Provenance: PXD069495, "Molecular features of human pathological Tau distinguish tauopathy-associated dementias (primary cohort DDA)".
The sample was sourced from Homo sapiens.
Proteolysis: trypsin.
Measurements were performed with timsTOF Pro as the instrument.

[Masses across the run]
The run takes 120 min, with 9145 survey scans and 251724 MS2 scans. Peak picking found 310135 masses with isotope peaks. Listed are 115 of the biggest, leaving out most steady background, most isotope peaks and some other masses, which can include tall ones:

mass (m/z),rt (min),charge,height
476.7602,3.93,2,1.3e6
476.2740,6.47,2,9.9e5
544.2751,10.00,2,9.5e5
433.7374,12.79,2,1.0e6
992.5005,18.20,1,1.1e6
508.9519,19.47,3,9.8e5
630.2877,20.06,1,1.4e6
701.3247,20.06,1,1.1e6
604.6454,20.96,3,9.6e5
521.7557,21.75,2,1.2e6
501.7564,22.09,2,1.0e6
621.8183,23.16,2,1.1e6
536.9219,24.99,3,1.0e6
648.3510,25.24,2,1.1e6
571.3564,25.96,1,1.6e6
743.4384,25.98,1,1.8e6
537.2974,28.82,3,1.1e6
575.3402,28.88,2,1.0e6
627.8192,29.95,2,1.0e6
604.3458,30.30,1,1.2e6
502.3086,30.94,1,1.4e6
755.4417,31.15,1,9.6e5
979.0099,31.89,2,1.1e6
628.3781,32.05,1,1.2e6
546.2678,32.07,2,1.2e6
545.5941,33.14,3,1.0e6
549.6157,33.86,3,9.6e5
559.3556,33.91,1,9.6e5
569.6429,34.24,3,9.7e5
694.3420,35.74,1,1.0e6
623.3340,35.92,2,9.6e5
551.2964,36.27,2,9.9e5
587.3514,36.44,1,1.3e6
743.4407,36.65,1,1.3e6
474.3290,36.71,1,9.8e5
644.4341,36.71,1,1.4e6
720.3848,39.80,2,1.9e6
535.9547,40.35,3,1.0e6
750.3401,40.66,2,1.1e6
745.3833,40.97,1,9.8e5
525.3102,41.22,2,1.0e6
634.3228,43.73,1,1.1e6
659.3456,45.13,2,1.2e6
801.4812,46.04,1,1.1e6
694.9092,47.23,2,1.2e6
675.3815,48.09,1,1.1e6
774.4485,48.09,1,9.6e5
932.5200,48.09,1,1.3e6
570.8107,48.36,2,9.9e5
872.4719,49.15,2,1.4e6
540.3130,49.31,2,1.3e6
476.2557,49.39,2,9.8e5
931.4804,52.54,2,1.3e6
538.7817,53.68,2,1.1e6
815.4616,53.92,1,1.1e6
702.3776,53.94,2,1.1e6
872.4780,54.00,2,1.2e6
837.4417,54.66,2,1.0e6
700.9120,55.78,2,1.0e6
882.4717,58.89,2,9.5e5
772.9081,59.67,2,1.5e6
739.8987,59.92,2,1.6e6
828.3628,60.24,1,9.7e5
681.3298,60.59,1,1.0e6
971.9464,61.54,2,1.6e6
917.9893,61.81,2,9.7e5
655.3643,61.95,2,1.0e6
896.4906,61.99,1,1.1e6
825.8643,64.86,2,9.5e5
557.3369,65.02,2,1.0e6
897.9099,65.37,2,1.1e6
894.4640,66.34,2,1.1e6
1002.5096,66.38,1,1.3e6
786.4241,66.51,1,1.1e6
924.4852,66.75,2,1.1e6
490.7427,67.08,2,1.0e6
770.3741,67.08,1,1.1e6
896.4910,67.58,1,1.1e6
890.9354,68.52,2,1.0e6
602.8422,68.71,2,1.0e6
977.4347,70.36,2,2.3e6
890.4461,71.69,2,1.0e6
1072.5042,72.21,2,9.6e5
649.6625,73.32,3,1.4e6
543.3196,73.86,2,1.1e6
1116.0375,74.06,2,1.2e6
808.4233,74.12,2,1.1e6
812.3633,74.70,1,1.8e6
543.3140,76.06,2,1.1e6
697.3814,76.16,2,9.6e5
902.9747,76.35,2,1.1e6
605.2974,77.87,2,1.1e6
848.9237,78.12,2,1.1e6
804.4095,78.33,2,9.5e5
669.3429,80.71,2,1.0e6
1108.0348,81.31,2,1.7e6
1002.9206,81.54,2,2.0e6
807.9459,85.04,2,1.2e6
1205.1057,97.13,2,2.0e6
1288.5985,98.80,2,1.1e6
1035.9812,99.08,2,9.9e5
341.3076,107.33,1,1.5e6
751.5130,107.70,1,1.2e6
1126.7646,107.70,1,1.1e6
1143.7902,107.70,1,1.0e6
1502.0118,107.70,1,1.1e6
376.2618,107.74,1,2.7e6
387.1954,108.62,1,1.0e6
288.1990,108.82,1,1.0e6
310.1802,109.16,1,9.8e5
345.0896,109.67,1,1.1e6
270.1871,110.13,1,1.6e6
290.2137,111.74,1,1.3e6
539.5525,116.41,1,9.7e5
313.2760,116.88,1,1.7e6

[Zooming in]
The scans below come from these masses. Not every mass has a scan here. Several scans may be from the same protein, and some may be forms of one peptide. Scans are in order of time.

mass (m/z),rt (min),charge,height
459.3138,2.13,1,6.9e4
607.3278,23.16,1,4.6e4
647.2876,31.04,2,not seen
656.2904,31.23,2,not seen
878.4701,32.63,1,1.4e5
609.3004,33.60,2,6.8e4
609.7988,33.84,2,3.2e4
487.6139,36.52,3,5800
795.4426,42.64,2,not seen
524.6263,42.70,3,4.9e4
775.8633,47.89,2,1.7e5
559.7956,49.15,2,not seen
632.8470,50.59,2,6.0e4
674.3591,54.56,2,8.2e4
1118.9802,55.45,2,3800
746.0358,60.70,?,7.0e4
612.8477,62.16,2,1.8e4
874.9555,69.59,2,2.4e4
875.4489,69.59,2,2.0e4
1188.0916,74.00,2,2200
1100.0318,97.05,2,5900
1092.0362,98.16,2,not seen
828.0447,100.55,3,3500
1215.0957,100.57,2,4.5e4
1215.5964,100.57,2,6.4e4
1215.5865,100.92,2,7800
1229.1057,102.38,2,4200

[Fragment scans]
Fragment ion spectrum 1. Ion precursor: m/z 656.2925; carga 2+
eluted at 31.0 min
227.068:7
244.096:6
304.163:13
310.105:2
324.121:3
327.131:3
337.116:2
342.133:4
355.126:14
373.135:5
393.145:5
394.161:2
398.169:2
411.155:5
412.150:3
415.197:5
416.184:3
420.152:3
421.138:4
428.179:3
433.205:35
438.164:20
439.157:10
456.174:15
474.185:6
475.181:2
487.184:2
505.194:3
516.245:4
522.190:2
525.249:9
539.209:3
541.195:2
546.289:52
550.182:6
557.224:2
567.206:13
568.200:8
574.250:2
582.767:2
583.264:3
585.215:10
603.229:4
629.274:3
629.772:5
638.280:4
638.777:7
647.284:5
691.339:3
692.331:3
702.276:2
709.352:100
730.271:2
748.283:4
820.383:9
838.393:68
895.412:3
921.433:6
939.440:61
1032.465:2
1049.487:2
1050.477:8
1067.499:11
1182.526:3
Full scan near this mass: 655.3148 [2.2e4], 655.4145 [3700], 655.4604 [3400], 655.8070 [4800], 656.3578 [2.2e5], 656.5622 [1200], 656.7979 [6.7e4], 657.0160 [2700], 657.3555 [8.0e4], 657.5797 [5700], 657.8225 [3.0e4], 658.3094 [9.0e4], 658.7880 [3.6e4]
Likeliest peptide: EDQTEYLEER, high, 99%
Fragment ions:
b2-18	227.068
y2	304.163
b3-18	355.126
b3	373.135
int(TEY)	394.161
y3-18	415.197
y3	433.205
b4-18	456.174
b4	474.185
y8-18(2+)	525.249
y4	546.289
y9-18(2+)	582.767
y9-18(2+)+i	583.264
b5-18	585.215
b5	603.229
precursor-18(2+)	647.284
y5-18	691.339
y5-17	692.331
y5	709.352
b6-18	748.283
y6-18	820.383
y6	838.393
y7-18	921.433
y7	939.440
y8-18	1049.487
y8-17	1050.477
y8	1067.499
y9	1182.526

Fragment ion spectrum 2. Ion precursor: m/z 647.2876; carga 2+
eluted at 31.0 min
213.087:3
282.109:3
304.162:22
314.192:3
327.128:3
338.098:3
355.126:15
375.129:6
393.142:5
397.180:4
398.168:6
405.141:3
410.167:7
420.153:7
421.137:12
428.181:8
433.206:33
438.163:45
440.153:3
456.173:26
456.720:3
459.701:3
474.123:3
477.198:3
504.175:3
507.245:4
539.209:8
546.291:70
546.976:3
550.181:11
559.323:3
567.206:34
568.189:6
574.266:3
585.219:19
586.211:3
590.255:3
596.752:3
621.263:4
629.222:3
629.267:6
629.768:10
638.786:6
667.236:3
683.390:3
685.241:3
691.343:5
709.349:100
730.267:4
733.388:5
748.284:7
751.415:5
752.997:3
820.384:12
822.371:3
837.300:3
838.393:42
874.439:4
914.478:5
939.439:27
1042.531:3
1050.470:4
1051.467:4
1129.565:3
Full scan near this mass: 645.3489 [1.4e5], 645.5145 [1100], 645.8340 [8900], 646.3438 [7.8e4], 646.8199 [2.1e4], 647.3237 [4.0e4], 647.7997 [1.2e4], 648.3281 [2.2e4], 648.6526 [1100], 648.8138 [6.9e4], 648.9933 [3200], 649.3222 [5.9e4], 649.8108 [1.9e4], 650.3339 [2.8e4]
Against scan 1, this peptide measures about 18.01 Da lighter. Shared peaks include that scan's y2, y3, y4, y5, y6 and y7. Shifted by that mass: that scan's b3 to 355.126, b4 to 456.173, b5 to 585.219.
Likeliest peptide: (pyro)-EDQTEYLEER, medium, 75%
Fragment ions:
y2	304.162
a3	327.128
b3-17	338.098
b3	355.126
a4	428.181
y3	433.206
b4-18	438.163
b4	456.173
int(TEYL)	507.245
y4	546.291
b5-18	567.206
b5-17	568.189
b5	585.219
y5-18	691.343
y5	709.349
b6-18	730.267
b6	748.284
y6-18	820.384
y6	838.393
y7	939.439
y8-17	1050.470
y8-17+i	1051.467

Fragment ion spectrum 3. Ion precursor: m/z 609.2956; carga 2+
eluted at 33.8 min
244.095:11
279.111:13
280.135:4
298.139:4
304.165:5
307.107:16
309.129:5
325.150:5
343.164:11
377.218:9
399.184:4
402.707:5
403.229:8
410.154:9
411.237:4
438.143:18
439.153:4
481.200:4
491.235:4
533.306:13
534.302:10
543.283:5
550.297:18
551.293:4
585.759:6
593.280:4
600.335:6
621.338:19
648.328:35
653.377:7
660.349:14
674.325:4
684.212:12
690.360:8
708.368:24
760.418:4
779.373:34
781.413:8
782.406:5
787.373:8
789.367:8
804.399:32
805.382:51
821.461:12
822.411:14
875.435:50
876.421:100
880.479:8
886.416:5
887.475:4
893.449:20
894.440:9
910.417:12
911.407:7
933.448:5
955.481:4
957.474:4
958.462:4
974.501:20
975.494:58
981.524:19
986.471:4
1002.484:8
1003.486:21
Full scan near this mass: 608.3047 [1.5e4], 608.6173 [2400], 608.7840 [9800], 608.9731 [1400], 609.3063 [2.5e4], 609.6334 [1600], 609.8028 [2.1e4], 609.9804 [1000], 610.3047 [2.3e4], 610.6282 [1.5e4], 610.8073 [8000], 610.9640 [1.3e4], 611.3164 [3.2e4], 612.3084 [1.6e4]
Likeliest peptide: not identified

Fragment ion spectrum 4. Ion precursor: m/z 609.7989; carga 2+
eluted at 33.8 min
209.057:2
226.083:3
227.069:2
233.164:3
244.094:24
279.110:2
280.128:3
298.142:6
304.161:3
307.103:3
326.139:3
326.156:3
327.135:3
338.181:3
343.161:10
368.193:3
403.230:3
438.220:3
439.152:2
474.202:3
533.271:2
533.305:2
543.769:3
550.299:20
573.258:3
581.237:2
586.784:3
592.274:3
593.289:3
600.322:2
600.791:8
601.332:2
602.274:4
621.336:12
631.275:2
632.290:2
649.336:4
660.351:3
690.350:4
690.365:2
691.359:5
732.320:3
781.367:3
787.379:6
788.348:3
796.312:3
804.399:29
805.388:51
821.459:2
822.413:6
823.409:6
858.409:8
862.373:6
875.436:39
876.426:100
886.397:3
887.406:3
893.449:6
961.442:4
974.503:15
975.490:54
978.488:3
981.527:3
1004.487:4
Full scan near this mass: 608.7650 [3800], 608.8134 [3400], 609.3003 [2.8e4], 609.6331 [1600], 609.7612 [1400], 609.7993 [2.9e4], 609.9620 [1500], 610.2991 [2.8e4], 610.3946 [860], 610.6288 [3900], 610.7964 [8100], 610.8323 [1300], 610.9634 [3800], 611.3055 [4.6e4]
Likeliest peptide: DQVAN(-nh3)SAFVER, medium, 75%
Fragment ions:
b2-18	226.083
b2-17	227.069
b2	244.094
y2	304.161
b3-17	326.139
b3	343.161
y3	403.230
y4-17	533.271
y10-17(2+)	543.769
y4	550.299
precursor-18(2+)	600.791
y5	621.336
y6-18	690.350
y7-18	787.379
y7-17	788.348
y7	805.388
y8-18	858.409
y8	876.426
y9	975.490

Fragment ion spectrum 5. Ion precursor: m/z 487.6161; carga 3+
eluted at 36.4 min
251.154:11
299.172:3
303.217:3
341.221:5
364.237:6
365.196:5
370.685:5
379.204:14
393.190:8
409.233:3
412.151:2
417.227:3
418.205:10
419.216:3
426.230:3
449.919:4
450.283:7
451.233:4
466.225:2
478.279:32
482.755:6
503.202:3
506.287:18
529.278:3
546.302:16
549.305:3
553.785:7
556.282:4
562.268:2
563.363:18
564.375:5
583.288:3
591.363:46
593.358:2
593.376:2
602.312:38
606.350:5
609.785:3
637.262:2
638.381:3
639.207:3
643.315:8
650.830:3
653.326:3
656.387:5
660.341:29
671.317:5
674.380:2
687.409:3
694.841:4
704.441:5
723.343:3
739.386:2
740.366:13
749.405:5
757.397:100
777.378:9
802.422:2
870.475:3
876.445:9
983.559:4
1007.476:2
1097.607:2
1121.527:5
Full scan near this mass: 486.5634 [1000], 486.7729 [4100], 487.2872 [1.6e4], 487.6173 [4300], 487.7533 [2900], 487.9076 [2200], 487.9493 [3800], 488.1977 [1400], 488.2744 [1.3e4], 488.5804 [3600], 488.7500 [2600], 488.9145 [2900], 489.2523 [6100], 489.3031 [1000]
Likeliest peptide: LHINLIPNKQDR, high, 99%
Fragment ions:
b2	251.154
int(INL)	341.221
b3	364.237
int(HIN)	365.196
y6-17(2+)	370.685
y6(2+)	379.204
y3	418.205
y11(3+)	449.919
a4	450.283
b4	478.279
y4-17	529.278
y4	546.302
y9(2+)	549.305
a5	563.363
int(PNKQD)	583.288
b5	591.363
y5-17	643.315
y5	660.341
y11(2+)	674.380
b6-17	687.409
b6	704.441
y6-18	739.386
y6-17	740.366
y6	757.397
y7	870.475
y8	983.559
y9	1097.607

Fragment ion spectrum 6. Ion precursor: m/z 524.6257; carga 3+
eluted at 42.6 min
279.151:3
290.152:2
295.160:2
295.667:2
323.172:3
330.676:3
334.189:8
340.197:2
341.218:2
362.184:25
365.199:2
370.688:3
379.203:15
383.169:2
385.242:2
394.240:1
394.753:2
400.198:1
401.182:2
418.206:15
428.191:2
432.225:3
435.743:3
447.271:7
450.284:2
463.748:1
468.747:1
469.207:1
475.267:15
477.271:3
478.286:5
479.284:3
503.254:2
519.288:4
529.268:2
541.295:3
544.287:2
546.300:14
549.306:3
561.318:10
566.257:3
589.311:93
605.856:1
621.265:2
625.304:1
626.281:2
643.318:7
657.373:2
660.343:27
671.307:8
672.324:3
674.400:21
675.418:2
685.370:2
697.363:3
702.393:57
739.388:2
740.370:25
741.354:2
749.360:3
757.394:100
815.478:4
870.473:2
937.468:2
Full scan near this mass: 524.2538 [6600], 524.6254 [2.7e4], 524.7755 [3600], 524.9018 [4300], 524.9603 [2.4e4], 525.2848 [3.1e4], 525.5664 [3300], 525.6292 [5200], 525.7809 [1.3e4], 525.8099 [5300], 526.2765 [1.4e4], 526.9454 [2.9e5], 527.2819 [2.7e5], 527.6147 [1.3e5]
Against scan 5, this peptide measures about 111.03 Da heavier. Recurring here: that scan's y3, y4, y5, y6, y6(2+), y7 and y9(2+). Shifted by that mass: that scan's b2 to 362.184 (b3 here), b3 to 475.267 (b4 here), b4 to 589.311 (b5 here), b5 to 702.393 (b6 here), b6 to 815.478 (b7 here).
Likeliest peptide: (pyro)-ELHINLIPNKQDR, medium, 75%
Fragment ions:
y2	290.152
b5(2+)	295.160
y5(2+)	330.676
a3	334.189
int(PNK)	340.197
int(INL)	341.218
b3	362.184
y6-17(2+)	370.688
y6(2+)	379.203
y3-18	400.198
y3-17	401.182
y3	418.206
y7(2+)	435.743
a4	447.271
b4	475.267
y4-17	529.268
y4	546.300
y9(2+)	549.306
a5	561.318
b5	589.311
y10(2+)	605.856
y5-17	643.318
y5	660.343
a6	674.400
b6-17	685.370
b6	702.393
y6-18	739.388
y6-17	740.370
y6	757.394
b7	815.478
y7	870.473

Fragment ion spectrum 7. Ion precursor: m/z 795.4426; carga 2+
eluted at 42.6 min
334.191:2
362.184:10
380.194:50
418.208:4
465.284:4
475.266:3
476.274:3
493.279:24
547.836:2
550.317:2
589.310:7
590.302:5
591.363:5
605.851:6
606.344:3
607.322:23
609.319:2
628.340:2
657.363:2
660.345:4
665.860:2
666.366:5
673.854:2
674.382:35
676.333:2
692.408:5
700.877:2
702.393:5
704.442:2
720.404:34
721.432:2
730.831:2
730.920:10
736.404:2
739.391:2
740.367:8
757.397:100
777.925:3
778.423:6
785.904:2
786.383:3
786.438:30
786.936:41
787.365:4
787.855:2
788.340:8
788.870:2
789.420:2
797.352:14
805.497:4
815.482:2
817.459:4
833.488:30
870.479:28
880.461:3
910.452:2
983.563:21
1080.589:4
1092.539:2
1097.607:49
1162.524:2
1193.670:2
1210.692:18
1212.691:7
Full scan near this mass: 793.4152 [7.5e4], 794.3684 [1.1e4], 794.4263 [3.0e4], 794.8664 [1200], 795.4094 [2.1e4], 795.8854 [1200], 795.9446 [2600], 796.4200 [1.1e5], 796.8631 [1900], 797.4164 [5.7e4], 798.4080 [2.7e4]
Against scan 5, this peptide measures about 129.04 Da heavier. Shared peaks include that scan's y3, y5, y6, y7, y8, y9 and y11(2+). Moved by the same mass: scan 5's b2 to 380.194 (b3 here), b3 to 493.279 (b4 here), b4 to 607.322 (b5 here), b5 to 720.404 (b6 here), b6 to 833.488 (b7 here).
Likeliest peptide: ELHINLIPNKQDR, high, 99%
Fragment ions:
b3-18	362.184
b3	380.194
y3	418.208
a4	465.284
b4-18	475.266
b4	493.279
b5-18	589.310
b5-17	590.302
y10(2+)	605.851
b5	607.322
y5	660.345
y11-17(2+)	665.860
y11(2+)	674.382
a6	692.408
b6-18	702.393
b6	720.404
y12(2+)	730.920
y6-18	739.391
y6-17	740.367
y6	757.397
precursor-18(2+)	786.438
precursor-17(2+)	786.936
a7	805.497
b7-18	815.482
b7	833.488
y7	870.479
y8	983.563
y9-17	1080.589
y9	1097.607
y10-17	1193.670
y10	1210.692

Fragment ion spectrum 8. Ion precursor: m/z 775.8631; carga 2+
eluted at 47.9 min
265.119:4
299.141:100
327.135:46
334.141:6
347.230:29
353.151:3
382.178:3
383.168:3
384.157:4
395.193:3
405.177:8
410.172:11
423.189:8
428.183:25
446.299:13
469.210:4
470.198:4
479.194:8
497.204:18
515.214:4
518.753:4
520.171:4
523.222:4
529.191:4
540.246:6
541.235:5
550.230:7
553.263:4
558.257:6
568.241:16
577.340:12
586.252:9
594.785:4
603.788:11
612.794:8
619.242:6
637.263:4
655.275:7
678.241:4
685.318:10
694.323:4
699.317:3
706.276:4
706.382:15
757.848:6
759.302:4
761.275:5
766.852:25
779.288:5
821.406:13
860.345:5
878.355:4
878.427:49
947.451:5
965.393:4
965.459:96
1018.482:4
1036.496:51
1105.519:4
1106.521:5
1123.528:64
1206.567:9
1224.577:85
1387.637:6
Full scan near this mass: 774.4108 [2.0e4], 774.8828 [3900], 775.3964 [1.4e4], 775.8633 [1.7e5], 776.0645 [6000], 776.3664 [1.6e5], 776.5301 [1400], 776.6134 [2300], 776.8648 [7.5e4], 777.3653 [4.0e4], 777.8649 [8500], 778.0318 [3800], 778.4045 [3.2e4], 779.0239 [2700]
Likeliest peptide: YYTSASGDEMVSLK, high, 99%
Fragment ions:
int(YT)	265.119
a2	299.141
b2	327.135
y3	347.230
b3-18	410.172
int(YTSA)	423.189
b3	428.183
y4	446.299
b4-18	497.204
b4	515.214
y10(2+)	518.753
y11-18(2+)	553.263
a5	558.257
b5-18	568.241
y5	577.340
b5	586.252
y12-18(2+)	603.788
y12(2+)	612.794
b6-18	655.275
y13-18(2+)	685.318
y13(2+)	694.323
y6	706.382
precursor-18(2+)	766.852
y7	821.406
y8	878.427
y9-18	947.451
y9	965.459
y10-18	1018.482
y10	1036.496
y11-18	1105.519
y11-18+i	1106.521
y11	1123.528
y12-18	1206.567
y12	1224.577
y13	1387.637

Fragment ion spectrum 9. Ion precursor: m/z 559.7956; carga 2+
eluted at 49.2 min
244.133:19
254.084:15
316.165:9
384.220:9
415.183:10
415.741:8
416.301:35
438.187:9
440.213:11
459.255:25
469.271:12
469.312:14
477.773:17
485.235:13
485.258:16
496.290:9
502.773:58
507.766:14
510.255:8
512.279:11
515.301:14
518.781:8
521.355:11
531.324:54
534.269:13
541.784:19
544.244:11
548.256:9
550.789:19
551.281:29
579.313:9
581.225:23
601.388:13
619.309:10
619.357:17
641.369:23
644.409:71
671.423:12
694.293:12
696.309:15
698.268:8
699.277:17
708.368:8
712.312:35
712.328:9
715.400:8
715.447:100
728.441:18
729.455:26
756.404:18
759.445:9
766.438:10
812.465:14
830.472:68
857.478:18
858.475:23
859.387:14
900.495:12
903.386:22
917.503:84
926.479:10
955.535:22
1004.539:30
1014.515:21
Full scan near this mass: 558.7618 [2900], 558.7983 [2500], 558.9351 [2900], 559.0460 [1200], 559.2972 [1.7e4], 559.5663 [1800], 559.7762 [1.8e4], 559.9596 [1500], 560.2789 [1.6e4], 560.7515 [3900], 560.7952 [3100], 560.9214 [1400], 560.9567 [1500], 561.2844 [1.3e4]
Likeliest peptide: NSSDALDKIR, high, 99%
Fragment ions:
int(DALD)	415.183
y7(2+)	415.741
y3	416.301
y8(2+)	459.255
y9(2+)	502.773
y4	531.324
precursor-18(2+)	550.789
precursor-17(2+)	551.281
y5	644.409
y6	715.447
y7-18	812.465
y7	830.472
y8	917.503
y9	1004.539

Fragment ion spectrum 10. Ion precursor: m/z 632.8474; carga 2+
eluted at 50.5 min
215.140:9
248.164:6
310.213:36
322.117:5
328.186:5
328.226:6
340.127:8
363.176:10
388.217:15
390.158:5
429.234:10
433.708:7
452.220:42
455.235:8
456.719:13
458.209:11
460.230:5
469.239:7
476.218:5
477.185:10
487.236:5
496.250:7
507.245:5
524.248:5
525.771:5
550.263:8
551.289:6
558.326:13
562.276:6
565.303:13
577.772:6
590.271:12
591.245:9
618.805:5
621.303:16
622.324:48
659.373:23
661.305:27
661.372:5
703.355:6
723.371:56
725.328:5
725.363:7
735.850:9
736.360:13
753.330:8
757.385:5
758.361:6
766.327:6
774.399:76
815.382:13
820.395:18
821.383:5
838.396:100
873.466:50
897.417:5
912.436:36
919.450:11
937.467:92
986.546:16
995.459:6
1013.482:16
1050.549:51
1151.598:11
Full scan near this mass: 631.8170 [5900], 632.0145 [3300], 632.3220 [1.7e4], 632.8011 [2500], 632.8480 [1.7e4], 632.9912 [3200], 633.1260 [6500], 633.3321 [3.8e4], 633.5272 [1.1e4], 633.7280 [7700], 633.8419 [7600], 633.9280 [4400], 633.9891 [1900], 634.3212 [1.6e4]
Likeliest peptide: LTIVDTGIGM(ox)TK, low, 50% / LTLVDTGIGM(ox)TK, low, 50%
Mass alone cannot separate the I and L versions.
Fragment ions for the first candidate:
b2	215.140
y2	248.164
b3-18	310.213
int(IVD)	328.186
b3	328.226
y4-64	388.217
int(TIVD)	429.234
y4	452.220
y9-18(2+)	460.230
y9(2+)	469.239
y10(2+)	525.771
y6-64	558.326
y5	565.303
y6	622.324
y7-64	659.373
y7	723.371
y8-64	774.399
y8-18	820.395
y8-17	821.383
y8	838.396
y9-64	873.466
y9-18	919.450
y9	937.467
y10-64	986.546
y10	1050.549
y11	1151.598

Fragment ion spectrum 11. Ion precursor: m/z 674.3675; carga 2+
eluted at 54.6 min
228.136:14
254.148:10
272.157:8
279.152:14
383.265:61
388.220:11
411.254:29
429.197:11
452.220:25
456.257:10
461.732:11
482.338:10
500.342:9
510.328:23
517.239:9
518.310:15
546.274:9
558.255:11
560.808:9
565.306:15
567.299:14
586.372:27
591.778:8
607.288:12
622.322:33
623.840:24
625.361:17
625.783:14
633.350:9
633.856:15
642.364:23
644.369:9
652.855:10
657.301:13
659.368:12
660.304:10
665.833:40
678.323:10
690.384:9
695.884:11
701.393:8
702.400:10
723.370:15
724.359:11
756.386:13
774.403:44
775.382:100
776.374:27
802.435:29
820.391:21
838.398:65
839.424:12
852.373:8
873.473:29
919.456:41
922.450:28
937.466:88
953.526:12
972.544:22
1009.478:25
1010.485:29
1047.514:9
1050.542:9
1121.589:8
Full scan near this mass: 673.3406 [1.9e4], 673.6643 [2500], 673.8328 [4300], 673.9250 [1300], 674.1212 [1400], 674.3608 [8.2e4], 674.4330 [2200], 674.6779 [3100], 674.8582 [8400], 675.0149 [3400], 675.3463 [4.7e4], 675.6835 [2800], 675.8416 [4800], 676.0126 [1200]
Likeliest peptide: TLT(-h2o)IVDTGIGM(ox)TK, medium, 75% / T(-h2o)LTIVDTGIGM(ox)TK, very low, 5% / T(-h2o)LTLVDTGIGM(ox)TK, very low, 5%
Fragment ions for the first candidate:
int(GIG)	228.136
a4	383.265
y4-64	388.220
b4	411.254
y4	452.220
b5	510.328
y5	565.306
y11(2+)	567.299
y6	622.322
y12(2+)	623.840
b6	625.361
precursor-64(2+)	642.364
y7-64	659.368
y7	723.370
y8-64	774.403
y8-18	820.391
y8	838.398
y9-64	873.473
y9-18	919.456
y9	937.466
b10	953.526
y10	1050.542

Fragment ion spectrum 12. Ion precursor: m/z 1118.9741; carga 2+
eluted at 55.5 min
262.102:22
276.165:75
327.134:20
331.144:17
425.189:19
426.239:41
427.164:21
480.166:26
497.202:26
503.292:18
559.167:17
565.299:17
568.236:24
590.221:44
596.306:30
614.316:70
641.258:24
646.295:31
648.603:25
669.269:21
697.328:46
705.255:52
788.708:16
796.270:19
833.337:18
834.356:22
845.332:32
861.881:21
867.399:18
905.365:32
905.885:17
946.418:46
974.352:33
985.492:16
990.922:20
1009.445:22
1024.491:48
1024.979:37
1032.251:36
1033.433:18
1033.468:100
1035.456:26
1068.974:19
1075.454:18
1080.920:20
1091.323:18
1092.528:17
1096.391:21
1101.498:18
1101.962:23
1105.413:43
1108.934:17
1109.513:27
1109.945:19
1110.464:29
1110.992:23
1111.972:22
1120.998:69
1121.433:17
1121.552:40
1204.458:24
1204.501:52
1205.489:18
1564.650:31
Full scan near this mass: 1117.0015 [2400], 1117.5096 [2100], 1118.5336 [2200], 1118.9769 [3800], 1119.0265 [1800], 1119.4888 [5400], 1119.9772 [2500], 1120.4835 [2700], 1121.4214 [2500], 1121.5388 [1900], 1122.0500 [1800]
Against scan 8, this peptide measures about 686.22 Da heavier. Shared peaks include that scan's b2. Shifted by that mass, divided by the ion's charge: that scan's y3 to 1033.468 (y8 here), y8 to 1564.650 (y13 here), y10(2+) to 861.881 (y15(2+) here).
Likeliest peptide: YYTSASGDEMVSLKDYC(triox)TR, fairly high, 90%
Fragment ions:
y2	276.165
b2	327.134
y3	427.164
b4-18	497.202
b5-18	568.236
y4	590.221
y5	705.255
y6	833.337
b8	845.332
y15(2+)	861.881
b16(2+)	905.885
y7	946.418
y8	1033.468
b10	1105.413
precursor-17(2+)	1110.464
b11	1204.501
y13	1564.650

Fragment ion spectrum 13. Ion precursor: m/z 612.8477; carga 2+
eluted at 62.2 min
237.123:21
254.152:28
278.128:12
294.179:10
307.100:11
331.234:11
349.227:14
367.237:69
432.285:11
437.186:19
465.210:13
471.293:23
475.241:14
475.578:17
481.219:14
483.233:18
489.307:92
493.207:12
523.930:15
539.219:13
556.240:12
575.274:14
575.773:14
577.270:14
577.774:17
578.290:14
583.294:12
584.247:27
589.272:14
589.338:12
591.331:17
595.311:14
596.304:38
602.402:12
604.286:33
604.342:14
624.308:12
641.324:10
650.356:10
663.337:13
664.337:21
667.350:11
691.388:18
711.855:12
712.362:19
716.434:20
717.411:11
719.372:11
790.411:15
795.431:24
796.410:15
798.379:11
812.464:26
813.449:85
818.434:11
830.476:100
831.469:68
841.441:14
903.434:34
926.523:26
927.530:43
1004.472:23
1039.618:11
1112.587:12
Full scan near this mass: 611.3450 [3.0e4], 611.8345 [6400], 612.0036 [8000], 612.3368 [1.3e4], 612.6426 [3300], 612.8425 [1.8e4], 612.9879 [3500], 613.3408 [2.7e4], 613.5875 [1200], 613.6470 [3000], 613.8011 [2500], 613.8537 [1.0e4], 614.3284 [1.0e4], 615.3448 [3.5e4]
Likeliest peptide: none found

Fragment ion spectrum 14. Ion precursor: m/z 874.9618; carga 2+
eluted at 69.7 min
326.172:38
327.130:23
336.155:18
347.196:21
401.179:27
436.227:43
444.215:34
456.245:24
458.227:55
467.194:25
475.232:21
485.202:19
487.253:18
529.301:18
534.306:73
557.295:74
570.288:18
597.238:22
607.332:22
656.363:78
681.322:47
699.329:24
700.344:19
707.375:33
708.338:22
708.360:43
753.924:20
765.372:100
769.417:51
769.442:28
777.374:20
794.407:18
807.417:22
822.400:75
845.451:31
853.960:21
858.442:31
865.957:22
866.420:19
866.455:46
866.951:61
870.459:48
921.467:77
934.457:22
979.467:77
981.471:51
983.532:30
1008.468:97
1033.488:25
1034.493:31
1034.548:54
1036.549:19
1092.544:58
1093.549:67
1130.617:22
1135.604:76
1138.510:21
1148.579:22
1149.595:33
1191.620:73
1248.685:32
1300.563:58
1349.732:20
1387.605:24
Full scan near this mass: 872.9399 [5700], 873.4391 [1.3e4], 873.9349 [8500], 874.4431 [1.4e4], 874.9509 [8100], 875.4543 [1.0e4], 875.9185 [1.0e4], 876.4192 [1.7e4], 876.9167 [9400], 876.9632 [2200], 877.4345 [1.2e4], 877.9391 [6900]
Likeliest peptide: QDRTLTIVDTGIGMTK, fairly high, 95%
Fragment ions:
y4	436.227
y7	707.375
y8	822.400
precursor-18(2+)	865.957
precursor-17(2+)	866.455
precursor-17(2+)+i	866.951
y9	921.467
y10	1034.548
y11	1135.604
y12	1248.685
y13	1349.732
Likely also present: LSQEVVLDVGC(pam)PYVR/2 at m/z 874.46, with b4 458.227, y4 534.306, b5 557.295, b6 656.363, y6 765.372, b7 769.442, y8 979.467, y9 1092.544, y10 1191.620

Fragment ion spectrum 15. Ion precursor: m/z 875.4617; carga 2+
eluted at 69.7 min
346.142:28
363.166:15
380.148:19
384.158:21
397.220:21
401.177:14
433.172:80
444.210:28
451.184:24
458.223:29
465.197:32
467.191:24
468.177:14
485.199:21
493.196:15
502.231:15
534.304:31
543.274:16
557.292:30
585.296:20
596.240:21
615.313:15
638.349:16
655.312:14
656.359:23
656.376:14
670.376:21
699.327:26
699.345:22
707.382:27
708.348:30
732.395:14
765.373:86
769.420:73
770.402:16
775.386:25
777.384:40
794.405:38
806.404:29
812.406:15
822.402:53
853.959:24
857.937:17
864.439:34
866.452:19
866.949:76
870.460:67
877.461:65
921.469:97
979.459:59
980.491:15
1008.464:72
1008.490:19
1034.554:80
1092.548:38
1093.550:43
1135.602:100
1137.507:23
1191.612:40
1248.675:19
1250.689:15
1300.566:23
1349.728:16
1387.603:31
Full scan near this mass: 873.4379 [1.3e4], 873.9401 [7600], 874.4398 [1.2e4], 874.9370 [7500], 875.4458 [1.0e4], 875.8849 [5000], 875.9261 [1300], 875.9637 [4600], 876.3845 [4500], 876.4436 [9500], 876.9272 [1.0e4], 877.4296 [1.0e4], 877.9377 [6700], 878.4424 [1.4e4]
Likeliest peptide: QDR(cit)TLTIVDTGIGMTK, low, 40%
Fragment ions:
b3-17	384.158
b3	401.177
b4-17	485.199
b4	502.231
b5	615.313
b6-17	699.327
y7	707.382
b7-17	812.406
y8	822.402
precursor-18(2+)	866.452
precursor-17(2+)	866.949
y9	921.469
y10	1034.554
y11	1135.602
y12	1248.675
y13	1349.728

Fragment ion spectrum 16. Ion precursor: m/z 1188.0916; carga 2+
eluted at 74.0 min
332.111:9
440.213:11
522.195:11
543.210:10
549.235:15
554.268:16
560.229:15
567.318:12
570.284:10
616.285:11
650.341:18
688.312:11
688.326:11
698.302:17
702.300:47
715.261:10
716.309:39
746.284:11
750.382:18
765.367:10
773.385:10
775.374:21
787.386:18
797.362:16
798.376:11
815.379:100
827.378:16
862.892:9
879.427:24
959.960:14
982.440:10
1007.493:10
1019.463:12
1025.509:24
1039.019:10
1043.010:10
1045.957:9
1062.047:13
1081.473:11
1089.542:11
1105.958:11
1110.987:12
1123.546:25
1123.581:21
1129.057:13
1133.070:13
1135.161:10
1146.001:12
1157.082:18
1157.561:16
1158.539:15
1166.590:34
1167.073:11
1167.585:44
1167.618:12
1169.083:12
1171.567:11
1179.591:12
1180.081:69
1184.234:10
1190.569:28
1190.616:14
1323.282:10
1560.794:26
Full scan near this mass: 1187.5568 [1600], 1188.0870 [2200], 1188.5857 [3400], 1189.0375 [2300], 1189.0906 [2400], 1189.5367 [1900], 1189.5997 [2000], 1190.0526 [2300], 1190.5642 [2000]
Likeliest peptide: GVVDSEDLPLNISR(cit)EM(ox)LQQSK, low, 40%
Fragment ions:
int(DSE)	332.111
b5-18	440.213
b7	702.300
y6	750.382
a8	787.386
b8-18	797.362
b8	815.379
y7	879.427
b18(2+)	1007.493
b10	1025.509
y9	1123.546
precursor-17(2+)	1179.591
y13	1560.794

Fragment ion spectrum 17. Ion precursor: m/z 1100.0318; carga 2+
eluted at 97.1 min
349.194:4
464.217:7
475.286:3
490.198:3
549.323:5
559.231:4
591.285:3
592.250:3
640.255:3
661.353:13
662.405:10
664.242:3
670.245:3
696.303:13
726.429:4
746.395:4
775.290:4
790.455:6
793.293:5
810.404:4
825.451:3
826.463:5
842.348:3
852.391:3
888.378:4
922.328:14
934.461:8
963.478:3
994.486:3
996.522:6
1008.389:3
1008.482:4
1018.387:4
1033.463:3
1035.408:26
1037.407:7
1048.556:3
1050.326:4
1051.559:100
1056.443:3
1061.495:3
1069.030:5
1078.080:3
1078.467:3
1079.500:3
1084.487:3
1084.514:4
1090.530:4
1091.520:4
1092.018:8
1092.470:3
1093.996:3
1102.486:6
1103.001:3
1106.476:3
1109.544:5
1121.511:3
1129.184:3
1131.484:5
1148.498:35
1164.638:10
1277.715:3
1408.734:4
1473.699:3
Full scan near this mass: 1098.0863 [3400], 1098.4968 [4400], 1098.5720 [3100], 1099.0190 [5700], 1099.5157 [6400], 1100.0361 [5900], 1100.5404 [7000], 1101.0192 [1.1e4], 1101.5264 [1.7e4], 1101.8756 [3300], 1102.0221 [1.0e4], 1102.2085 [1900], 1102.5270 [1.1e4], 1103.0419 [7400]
Likeliest peptide: IM(ox)DNC(pam)EELIPEYLNFIR, high, 99%
Fragment ions:
b4	490.198
y4	549.323
y5	662.405
b5	664.242
b6-18	775.290
b6	793.293
y6	825.451
b7	922.328
b8-17	1018.387
b8	1035.408
y8	1051.559
precursor-17(2+)	1091.520
precursor-17(2+)+i	1092.018
b9-17	1131.484
b9	1148.498
y9	1164.638
y10	1277.715

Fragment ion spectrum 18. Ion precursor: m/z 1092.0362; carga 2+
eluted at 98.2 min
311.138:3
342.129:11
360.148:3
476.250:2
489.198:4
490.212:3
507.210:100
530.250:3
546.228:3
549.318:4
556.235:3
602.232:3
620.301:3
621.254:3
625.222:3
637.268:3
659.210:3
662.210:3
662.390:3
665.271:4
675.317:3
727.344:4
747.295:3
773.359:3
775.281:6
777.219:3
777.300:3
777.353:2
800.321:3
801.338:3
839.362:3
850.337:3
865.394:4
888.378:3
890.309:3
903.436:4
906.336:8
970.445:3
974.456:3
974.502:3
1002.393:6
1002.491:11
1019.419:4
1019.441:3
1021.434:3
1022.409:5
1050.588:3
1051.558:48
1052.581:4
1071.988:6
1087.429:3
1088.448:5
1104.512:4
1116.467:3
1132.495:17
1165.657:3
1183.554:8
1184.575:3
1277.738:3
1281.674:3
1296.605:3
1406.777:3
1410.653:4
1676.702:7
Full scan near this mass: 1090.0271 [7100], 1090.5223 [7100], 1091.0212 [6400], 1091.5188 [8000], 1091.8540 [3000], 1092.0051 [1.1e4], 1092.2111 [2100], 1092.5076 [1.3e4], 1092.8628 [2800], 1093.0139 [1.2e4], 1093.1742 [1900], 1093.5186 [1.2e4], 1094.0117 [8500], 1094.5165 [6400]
Relative to scan 17, the neutral mass is about 15.99 Da lighter. The peaks in common include scan 17's y4, y5, y8 and y10. Moved by the same mass: scan 17's b6 to 777.300, b7 to 906.336, b8 to 1019.419, b9 to 1132.495.
Likeliest peptide: IMDNC(pam)EELIPEYLNFIR, fairly high, 85%
Fragment ions:
int(C(pam)EEL)	546.228
y4	549.318
y5	662.390
b6	777.300
y14-18(2+)	903.436
b7	906.336
b8-17	1002.393
b8	1019.419
y8	1051.558
a9	1104.512
b9	1132.495
y10	1277.738
y11	1406.777

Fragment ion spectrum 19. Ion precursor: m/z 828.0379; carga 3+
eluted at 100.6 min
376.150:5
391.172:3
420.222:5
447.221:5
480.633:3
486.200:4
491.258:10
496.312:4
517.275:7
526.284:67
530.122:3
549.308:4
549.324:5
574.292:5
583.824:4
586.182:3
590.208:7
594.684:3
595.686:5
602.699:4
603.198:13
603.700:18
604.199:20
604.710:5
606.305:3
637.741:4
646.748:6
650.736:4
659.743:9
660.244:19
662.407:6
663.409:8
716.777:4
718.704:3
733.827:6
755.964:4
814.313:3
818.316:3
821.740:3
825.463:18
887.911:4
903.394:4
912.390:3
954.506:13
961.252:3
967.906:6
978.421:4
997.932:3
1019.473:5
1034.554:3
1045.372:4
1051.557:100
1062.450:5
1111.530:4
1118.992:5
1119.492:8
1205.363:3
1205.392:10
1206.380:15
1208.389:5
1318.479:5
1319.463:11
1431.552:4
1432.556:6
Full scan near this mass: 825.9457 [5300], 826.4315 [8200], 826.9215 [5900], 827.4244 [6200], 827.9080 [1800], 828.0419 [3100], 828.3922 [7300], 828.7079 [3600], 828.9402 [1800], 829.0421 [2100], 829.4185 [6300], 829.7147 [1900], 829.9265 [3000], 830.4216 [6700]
Likeliest peptide: VFIMDNC(pam)EELIPEYLNFIR and an iron(III) ion in place of three protons (+52.911 Da), position not fixed by the fragments, low, 40%
Fragment ions:
y8-18(2+)	517.275
y8(2+)	526.284
y4	549.308
b5	606.305
y5	662.407
y6	825.463
y7	954.506
y8	1051.557
b9	1205.392
b10	1318.479
b11	1431.552
b11+i	1432.556

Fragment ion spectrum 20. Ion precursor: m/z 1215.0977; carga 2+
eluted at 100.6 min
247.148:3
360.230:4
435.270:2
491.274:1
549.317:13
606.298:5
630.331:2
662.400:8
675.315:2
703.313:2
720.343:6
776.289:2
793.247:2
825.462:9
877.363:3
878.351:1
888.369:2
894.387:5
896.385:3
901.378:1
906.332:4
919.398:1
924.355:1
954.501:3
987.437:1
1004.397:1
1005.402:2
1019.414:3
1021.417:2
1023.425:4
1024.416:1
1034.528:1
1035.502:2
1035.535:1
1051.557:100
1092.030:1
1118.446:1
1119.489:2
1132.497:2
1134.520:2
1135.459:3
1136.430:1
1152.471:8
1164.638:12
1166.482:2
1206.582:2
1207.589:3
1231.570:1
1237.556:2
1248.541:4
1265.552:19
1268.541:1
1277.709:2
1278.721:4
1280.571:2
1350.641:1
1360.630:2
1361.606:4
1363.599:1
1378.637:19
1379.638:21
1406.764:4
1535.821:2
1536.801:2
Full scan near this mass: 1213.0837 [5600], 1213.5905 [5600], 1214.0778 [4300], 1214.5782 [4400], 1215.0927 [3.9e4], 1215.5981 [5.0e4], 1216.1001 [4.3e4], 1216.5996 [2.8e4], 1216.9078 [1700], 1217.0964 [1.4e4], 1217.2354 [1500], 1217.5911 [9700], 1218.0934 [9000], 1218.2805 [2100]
Relative to scan 18, this peptide measures about 246.12 Da heavier. Shared peaks include scan 18's y4, y5, y8 and y11. Moved by the same mass: that scan's b6 to 1023.425 (b8 here), b7 to 1152.471 (b9 here), b8 to 1265.552 (b10 here), b9 to 1378.637 (b11 here).
Likeliest peptide: VFIMDNC(pam)EELIPEYLNFIR, high, 99%
Fragment ions:
b2	247.148
b3	360.230
y3	435.270
b4	491.274
y4	549.317
b5	606.298
y5	662.400
b6-17	703.313
b6	720.343
y6	825.462
b7-17	877.363
b7	894.387
y7	954.501
b8-18	1005.402
b8	1023.425
y8-17	1034.528
y16(2+)	1035.502
y8-17+i	1035.535
y8	1051.557
y17(2+)	1092.030
b9-17	1135.459
b9	1152.471
y9	1164.638
precursor-17(2+)	1206.582
a10	1237.556
b10-17	1248.541
b10	1265.552
y10	1277.709
a11	1350.641
b11-18	1360.630
b11-17	1361.606
b11	1378.637
b11+i	1379.638
y11	1406.764
y12	1535.821

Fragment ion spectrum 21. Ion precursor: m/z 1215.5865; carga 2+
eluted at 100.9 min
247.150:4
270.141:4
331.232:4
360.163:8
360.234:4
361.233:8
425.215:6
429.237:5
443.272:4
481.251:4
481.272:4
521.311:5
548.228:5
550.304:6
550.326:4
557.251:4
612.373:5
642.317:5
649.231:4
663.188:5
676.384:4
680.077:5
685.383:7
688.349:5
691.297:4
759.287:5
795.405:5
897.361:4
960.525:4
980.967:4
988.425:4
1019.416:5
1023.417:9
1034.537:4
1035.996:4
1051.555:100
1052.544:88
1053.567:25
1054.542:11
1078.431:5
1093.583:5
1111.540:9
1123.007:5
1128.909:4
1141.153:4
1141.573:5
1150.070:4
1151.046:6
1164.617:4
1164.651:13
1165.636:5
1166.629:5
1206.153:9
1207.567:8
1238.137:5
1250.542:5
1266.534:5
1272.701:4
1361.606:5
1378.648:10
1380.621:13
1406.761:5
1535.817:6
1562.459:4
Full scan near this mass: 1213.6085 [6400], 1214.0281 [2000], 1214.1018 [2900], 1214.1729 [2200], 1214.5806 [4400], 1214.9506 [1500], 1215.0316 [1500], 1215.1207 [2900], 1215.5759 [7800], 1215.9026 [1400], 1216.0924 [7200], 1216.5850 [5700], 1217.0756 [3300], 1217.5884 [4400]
Likeliest peptide: VFIMDN(deam)C(pam)EELIPEYLNFIR, low, 45% / VFIMDNC(pam)EELIPEYLNFIR selected as M+1, very low, 15%
Deamidation and a 13C precursor both add about 1 Da.
Fragment ions for the first candidate:
int(IMD)	360.163
b3	360.234
y8-17	1034.537
y16(2+)	1035.996
y8	1051.555
y9	1164.651
b10	1266.534
b11-18	1361.606
y11	1406.761
y12	1535.817

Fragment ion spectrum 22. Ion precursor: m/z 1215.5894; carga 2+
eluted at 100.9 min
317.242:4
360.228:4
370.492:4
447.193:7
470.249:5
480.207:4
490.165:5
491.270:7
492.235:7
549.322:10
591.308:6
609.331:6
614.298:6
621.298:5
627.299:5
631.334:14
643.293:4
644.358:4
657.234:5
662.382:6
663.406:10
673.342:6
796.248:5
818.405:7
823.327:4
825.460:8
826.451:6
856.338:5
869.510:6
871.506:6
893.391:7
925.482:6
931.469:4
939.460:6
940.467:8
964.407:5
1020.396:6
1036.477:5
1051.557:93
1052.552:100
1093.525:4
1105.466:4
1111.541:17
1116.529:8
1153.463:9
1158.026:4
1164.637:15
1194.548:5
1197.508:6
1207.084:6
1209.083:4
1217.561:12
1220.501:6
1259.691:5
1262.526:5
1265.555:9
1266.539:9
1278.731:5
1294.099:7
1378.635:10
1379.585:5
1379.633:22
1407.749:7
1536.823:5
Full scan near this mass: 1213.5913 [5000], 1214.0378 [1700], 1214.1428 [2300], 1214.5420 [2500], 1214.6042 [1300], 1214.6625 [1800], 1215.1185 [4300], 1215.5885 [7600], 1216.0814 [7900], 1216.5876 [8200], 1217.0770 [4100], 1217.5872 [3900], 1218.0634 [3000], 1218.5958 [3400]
Against scan 20, the neutral mass is about 0.98 Da heavier. The peaks in common include that scan's b3, b4, y4, y6, y8 and y9. Shifted by that mass: that scan's b9 to 1153.463, b10 to 1266.539, b11 to 1379.633.
Likeliest peptide: VFIMDN(deam)C(pam)EELIPEYLNFIR, low, 50%
Fragment ions:
b3	360.228
b4	491.270
y4	549.322
y6	825.460
y8	1051.557
y8+i	1052.552
b9	1153.463
y9	1164.637
precursor-17(2+)	1207.084
y10-18	1259.691
b10	1266.539
b11	1379.633

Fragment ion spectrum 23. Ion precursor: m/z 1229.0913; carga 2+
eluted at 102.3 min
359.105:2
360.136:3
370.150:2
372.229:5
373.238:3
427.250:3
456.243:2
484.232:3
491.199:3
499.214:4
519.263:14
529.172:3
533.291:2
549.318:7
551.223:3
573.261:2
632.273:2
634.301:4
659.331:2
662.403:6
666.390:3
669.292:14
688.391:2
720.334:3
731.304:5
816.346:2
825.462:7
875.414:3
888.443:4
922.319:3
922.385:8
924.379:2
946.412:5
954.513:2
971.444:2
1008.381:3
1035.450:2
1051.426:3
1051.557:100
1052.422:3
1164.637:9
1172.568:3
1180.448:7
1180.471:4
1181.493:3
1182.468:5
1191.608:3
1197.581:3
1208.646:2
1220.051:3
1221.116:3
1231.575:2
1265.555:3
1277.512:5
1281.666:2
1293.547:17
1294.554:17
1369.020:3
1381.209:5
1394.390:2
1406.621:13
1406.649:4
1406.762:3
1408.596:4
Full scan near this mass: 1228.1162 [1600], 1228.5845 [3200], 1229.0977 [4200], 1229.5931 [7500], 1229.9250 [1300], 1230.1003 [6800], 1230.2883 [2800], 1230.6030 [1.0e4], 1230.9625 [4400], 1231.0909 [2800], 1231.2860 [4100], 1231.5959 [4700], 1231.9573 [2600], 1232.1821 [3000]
Relative to scan 20, this peptide measures about 27.99 Da heavier. Recurring here: that scan's y4, y5, y6, y7, y8, y9 and y11. Moved by the same mass: scan 20's b4 to 519.263, b5 to 634.301, b7 to 922.385, b8 to 1051.426, b9 to 1180.471.
Likeliest peptide: (fo)-VFIMDNC(pam)EELIPEYLNFIR, fairly high, 85%
Fragment ions:
b4	519.263
y4	549.318
b5	634.301
y5	662.403
b6-17	731.304
y6	825.462
b7	922.385
y7	954.513
b8	1051.426
y8	1051.557
b8+i	1052.422
y9	1164.637
b9	1180.471
a10	1265.555
b10	1293.547
b10+i	1294.554
b11	1406.621
y11	1406.762

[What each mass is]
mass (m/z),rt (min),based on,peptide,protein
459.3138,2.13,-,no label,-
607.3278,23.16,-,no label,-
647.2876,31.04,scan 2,(pyro)-EDQTEYLEER (uncertain),"HSP90AA1 (or a close relative), if the peptide is right"
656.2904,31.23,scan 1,EDQTEYLEER,HSP90AA1 (or a close relative)
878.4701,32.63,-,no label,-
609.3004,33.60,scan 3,no label,-
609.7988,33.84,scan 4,DQVAN(-nh3)SAFVER (uncertain),"HSP90AA1, if the peptide is right"
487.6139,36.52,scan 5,LHINLIPNKQDR,HSP90AA1
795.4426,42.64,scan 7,ELHINLIPNKQDR,HSP90AA1
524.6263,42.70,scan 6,(pyro)-ELHINLIPNKQDR (uncertain),"HSP90AA1, if the peptide is right"
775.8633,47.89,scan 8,YYTSASGDEMVSLK,HSP90AA1
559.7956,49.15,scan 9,NSSDALDKIR,HSP90AA1
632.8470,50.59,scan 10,LTIVDTGIGM(ox)TK (I or L uncertain),HSP90AA1 (or a close relative)
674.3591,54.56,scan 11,TLT(-h2o)IVDTGIGM(ox)TK (site uncertain),HSP90AA1 (or a close relative)
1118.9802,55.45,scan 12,YYTSASGDEMVSLKDYC(triox)TR,HSP90AA1
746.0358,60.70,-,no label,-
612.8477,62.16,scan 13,no label,-
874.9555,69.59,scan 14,QDRTLTIVDTGIGMTK,HSP90AA1 (or a close relative)
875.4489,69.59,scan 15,QDR(cit)TLTIVDTGIGMTK (only a guess),"HSP90AA1 (or a close relative), if the peptide is right"
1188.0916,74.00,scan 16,GVVDSEDLPLNISR(cit)EM(ox)LQQSK (only a guess),"HSP90AA1 (or a close relative), if the peptide is right"
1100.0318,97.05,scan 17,IM(ox)DNC(pam)EELIPEYLNFIR,HSP90AA1 (or a close relative)
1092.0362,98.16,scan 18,IMDNC(pam)EELIPEYLNFIR,HSP90AA1 (or a close relative)
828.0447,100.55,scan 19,VFIMDNC(pam)EELIPEYLNFIR with an iron(III) ion in place of three protons (+52.911 Da) (unlocalised) (only a guess),"HSP90AA1, if the peptide is right"
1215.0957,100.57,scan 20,VFIMDNC(pam)EELIPEYLNFIR,HSP90AA1
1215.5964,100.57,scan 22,VFIMDN(deam)C(pam)EELIPEYLNFIR (uncertain),"HSP90AA1, if the peptide is right"
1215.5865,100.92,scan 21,VFIMDN(deam)C(pam)EELIPEYLNFIR (only a guess),"HSP90AA1, if the peptide is right"
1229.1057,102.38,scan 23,(fo)-VFIMDNC(pam)EELIPEYLNFIR,HSP90AA1

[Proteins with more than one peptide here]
- Scans 1, 5, 7, 8, 9, 10, 11, 12, 14, 17, 18, 20 and 23: 11 peptides of Heat shock protein HSP 90-alpha (HSP90AA1, P07900). These scans cover residues 51-60, 75-100, 192-201, 368-386 and 465-483 of its 732 residues. 5 of the peptides could also come from a close relative. Scans 2, 4, 6, 15, 16, 19, 21 and 22 may belong here too.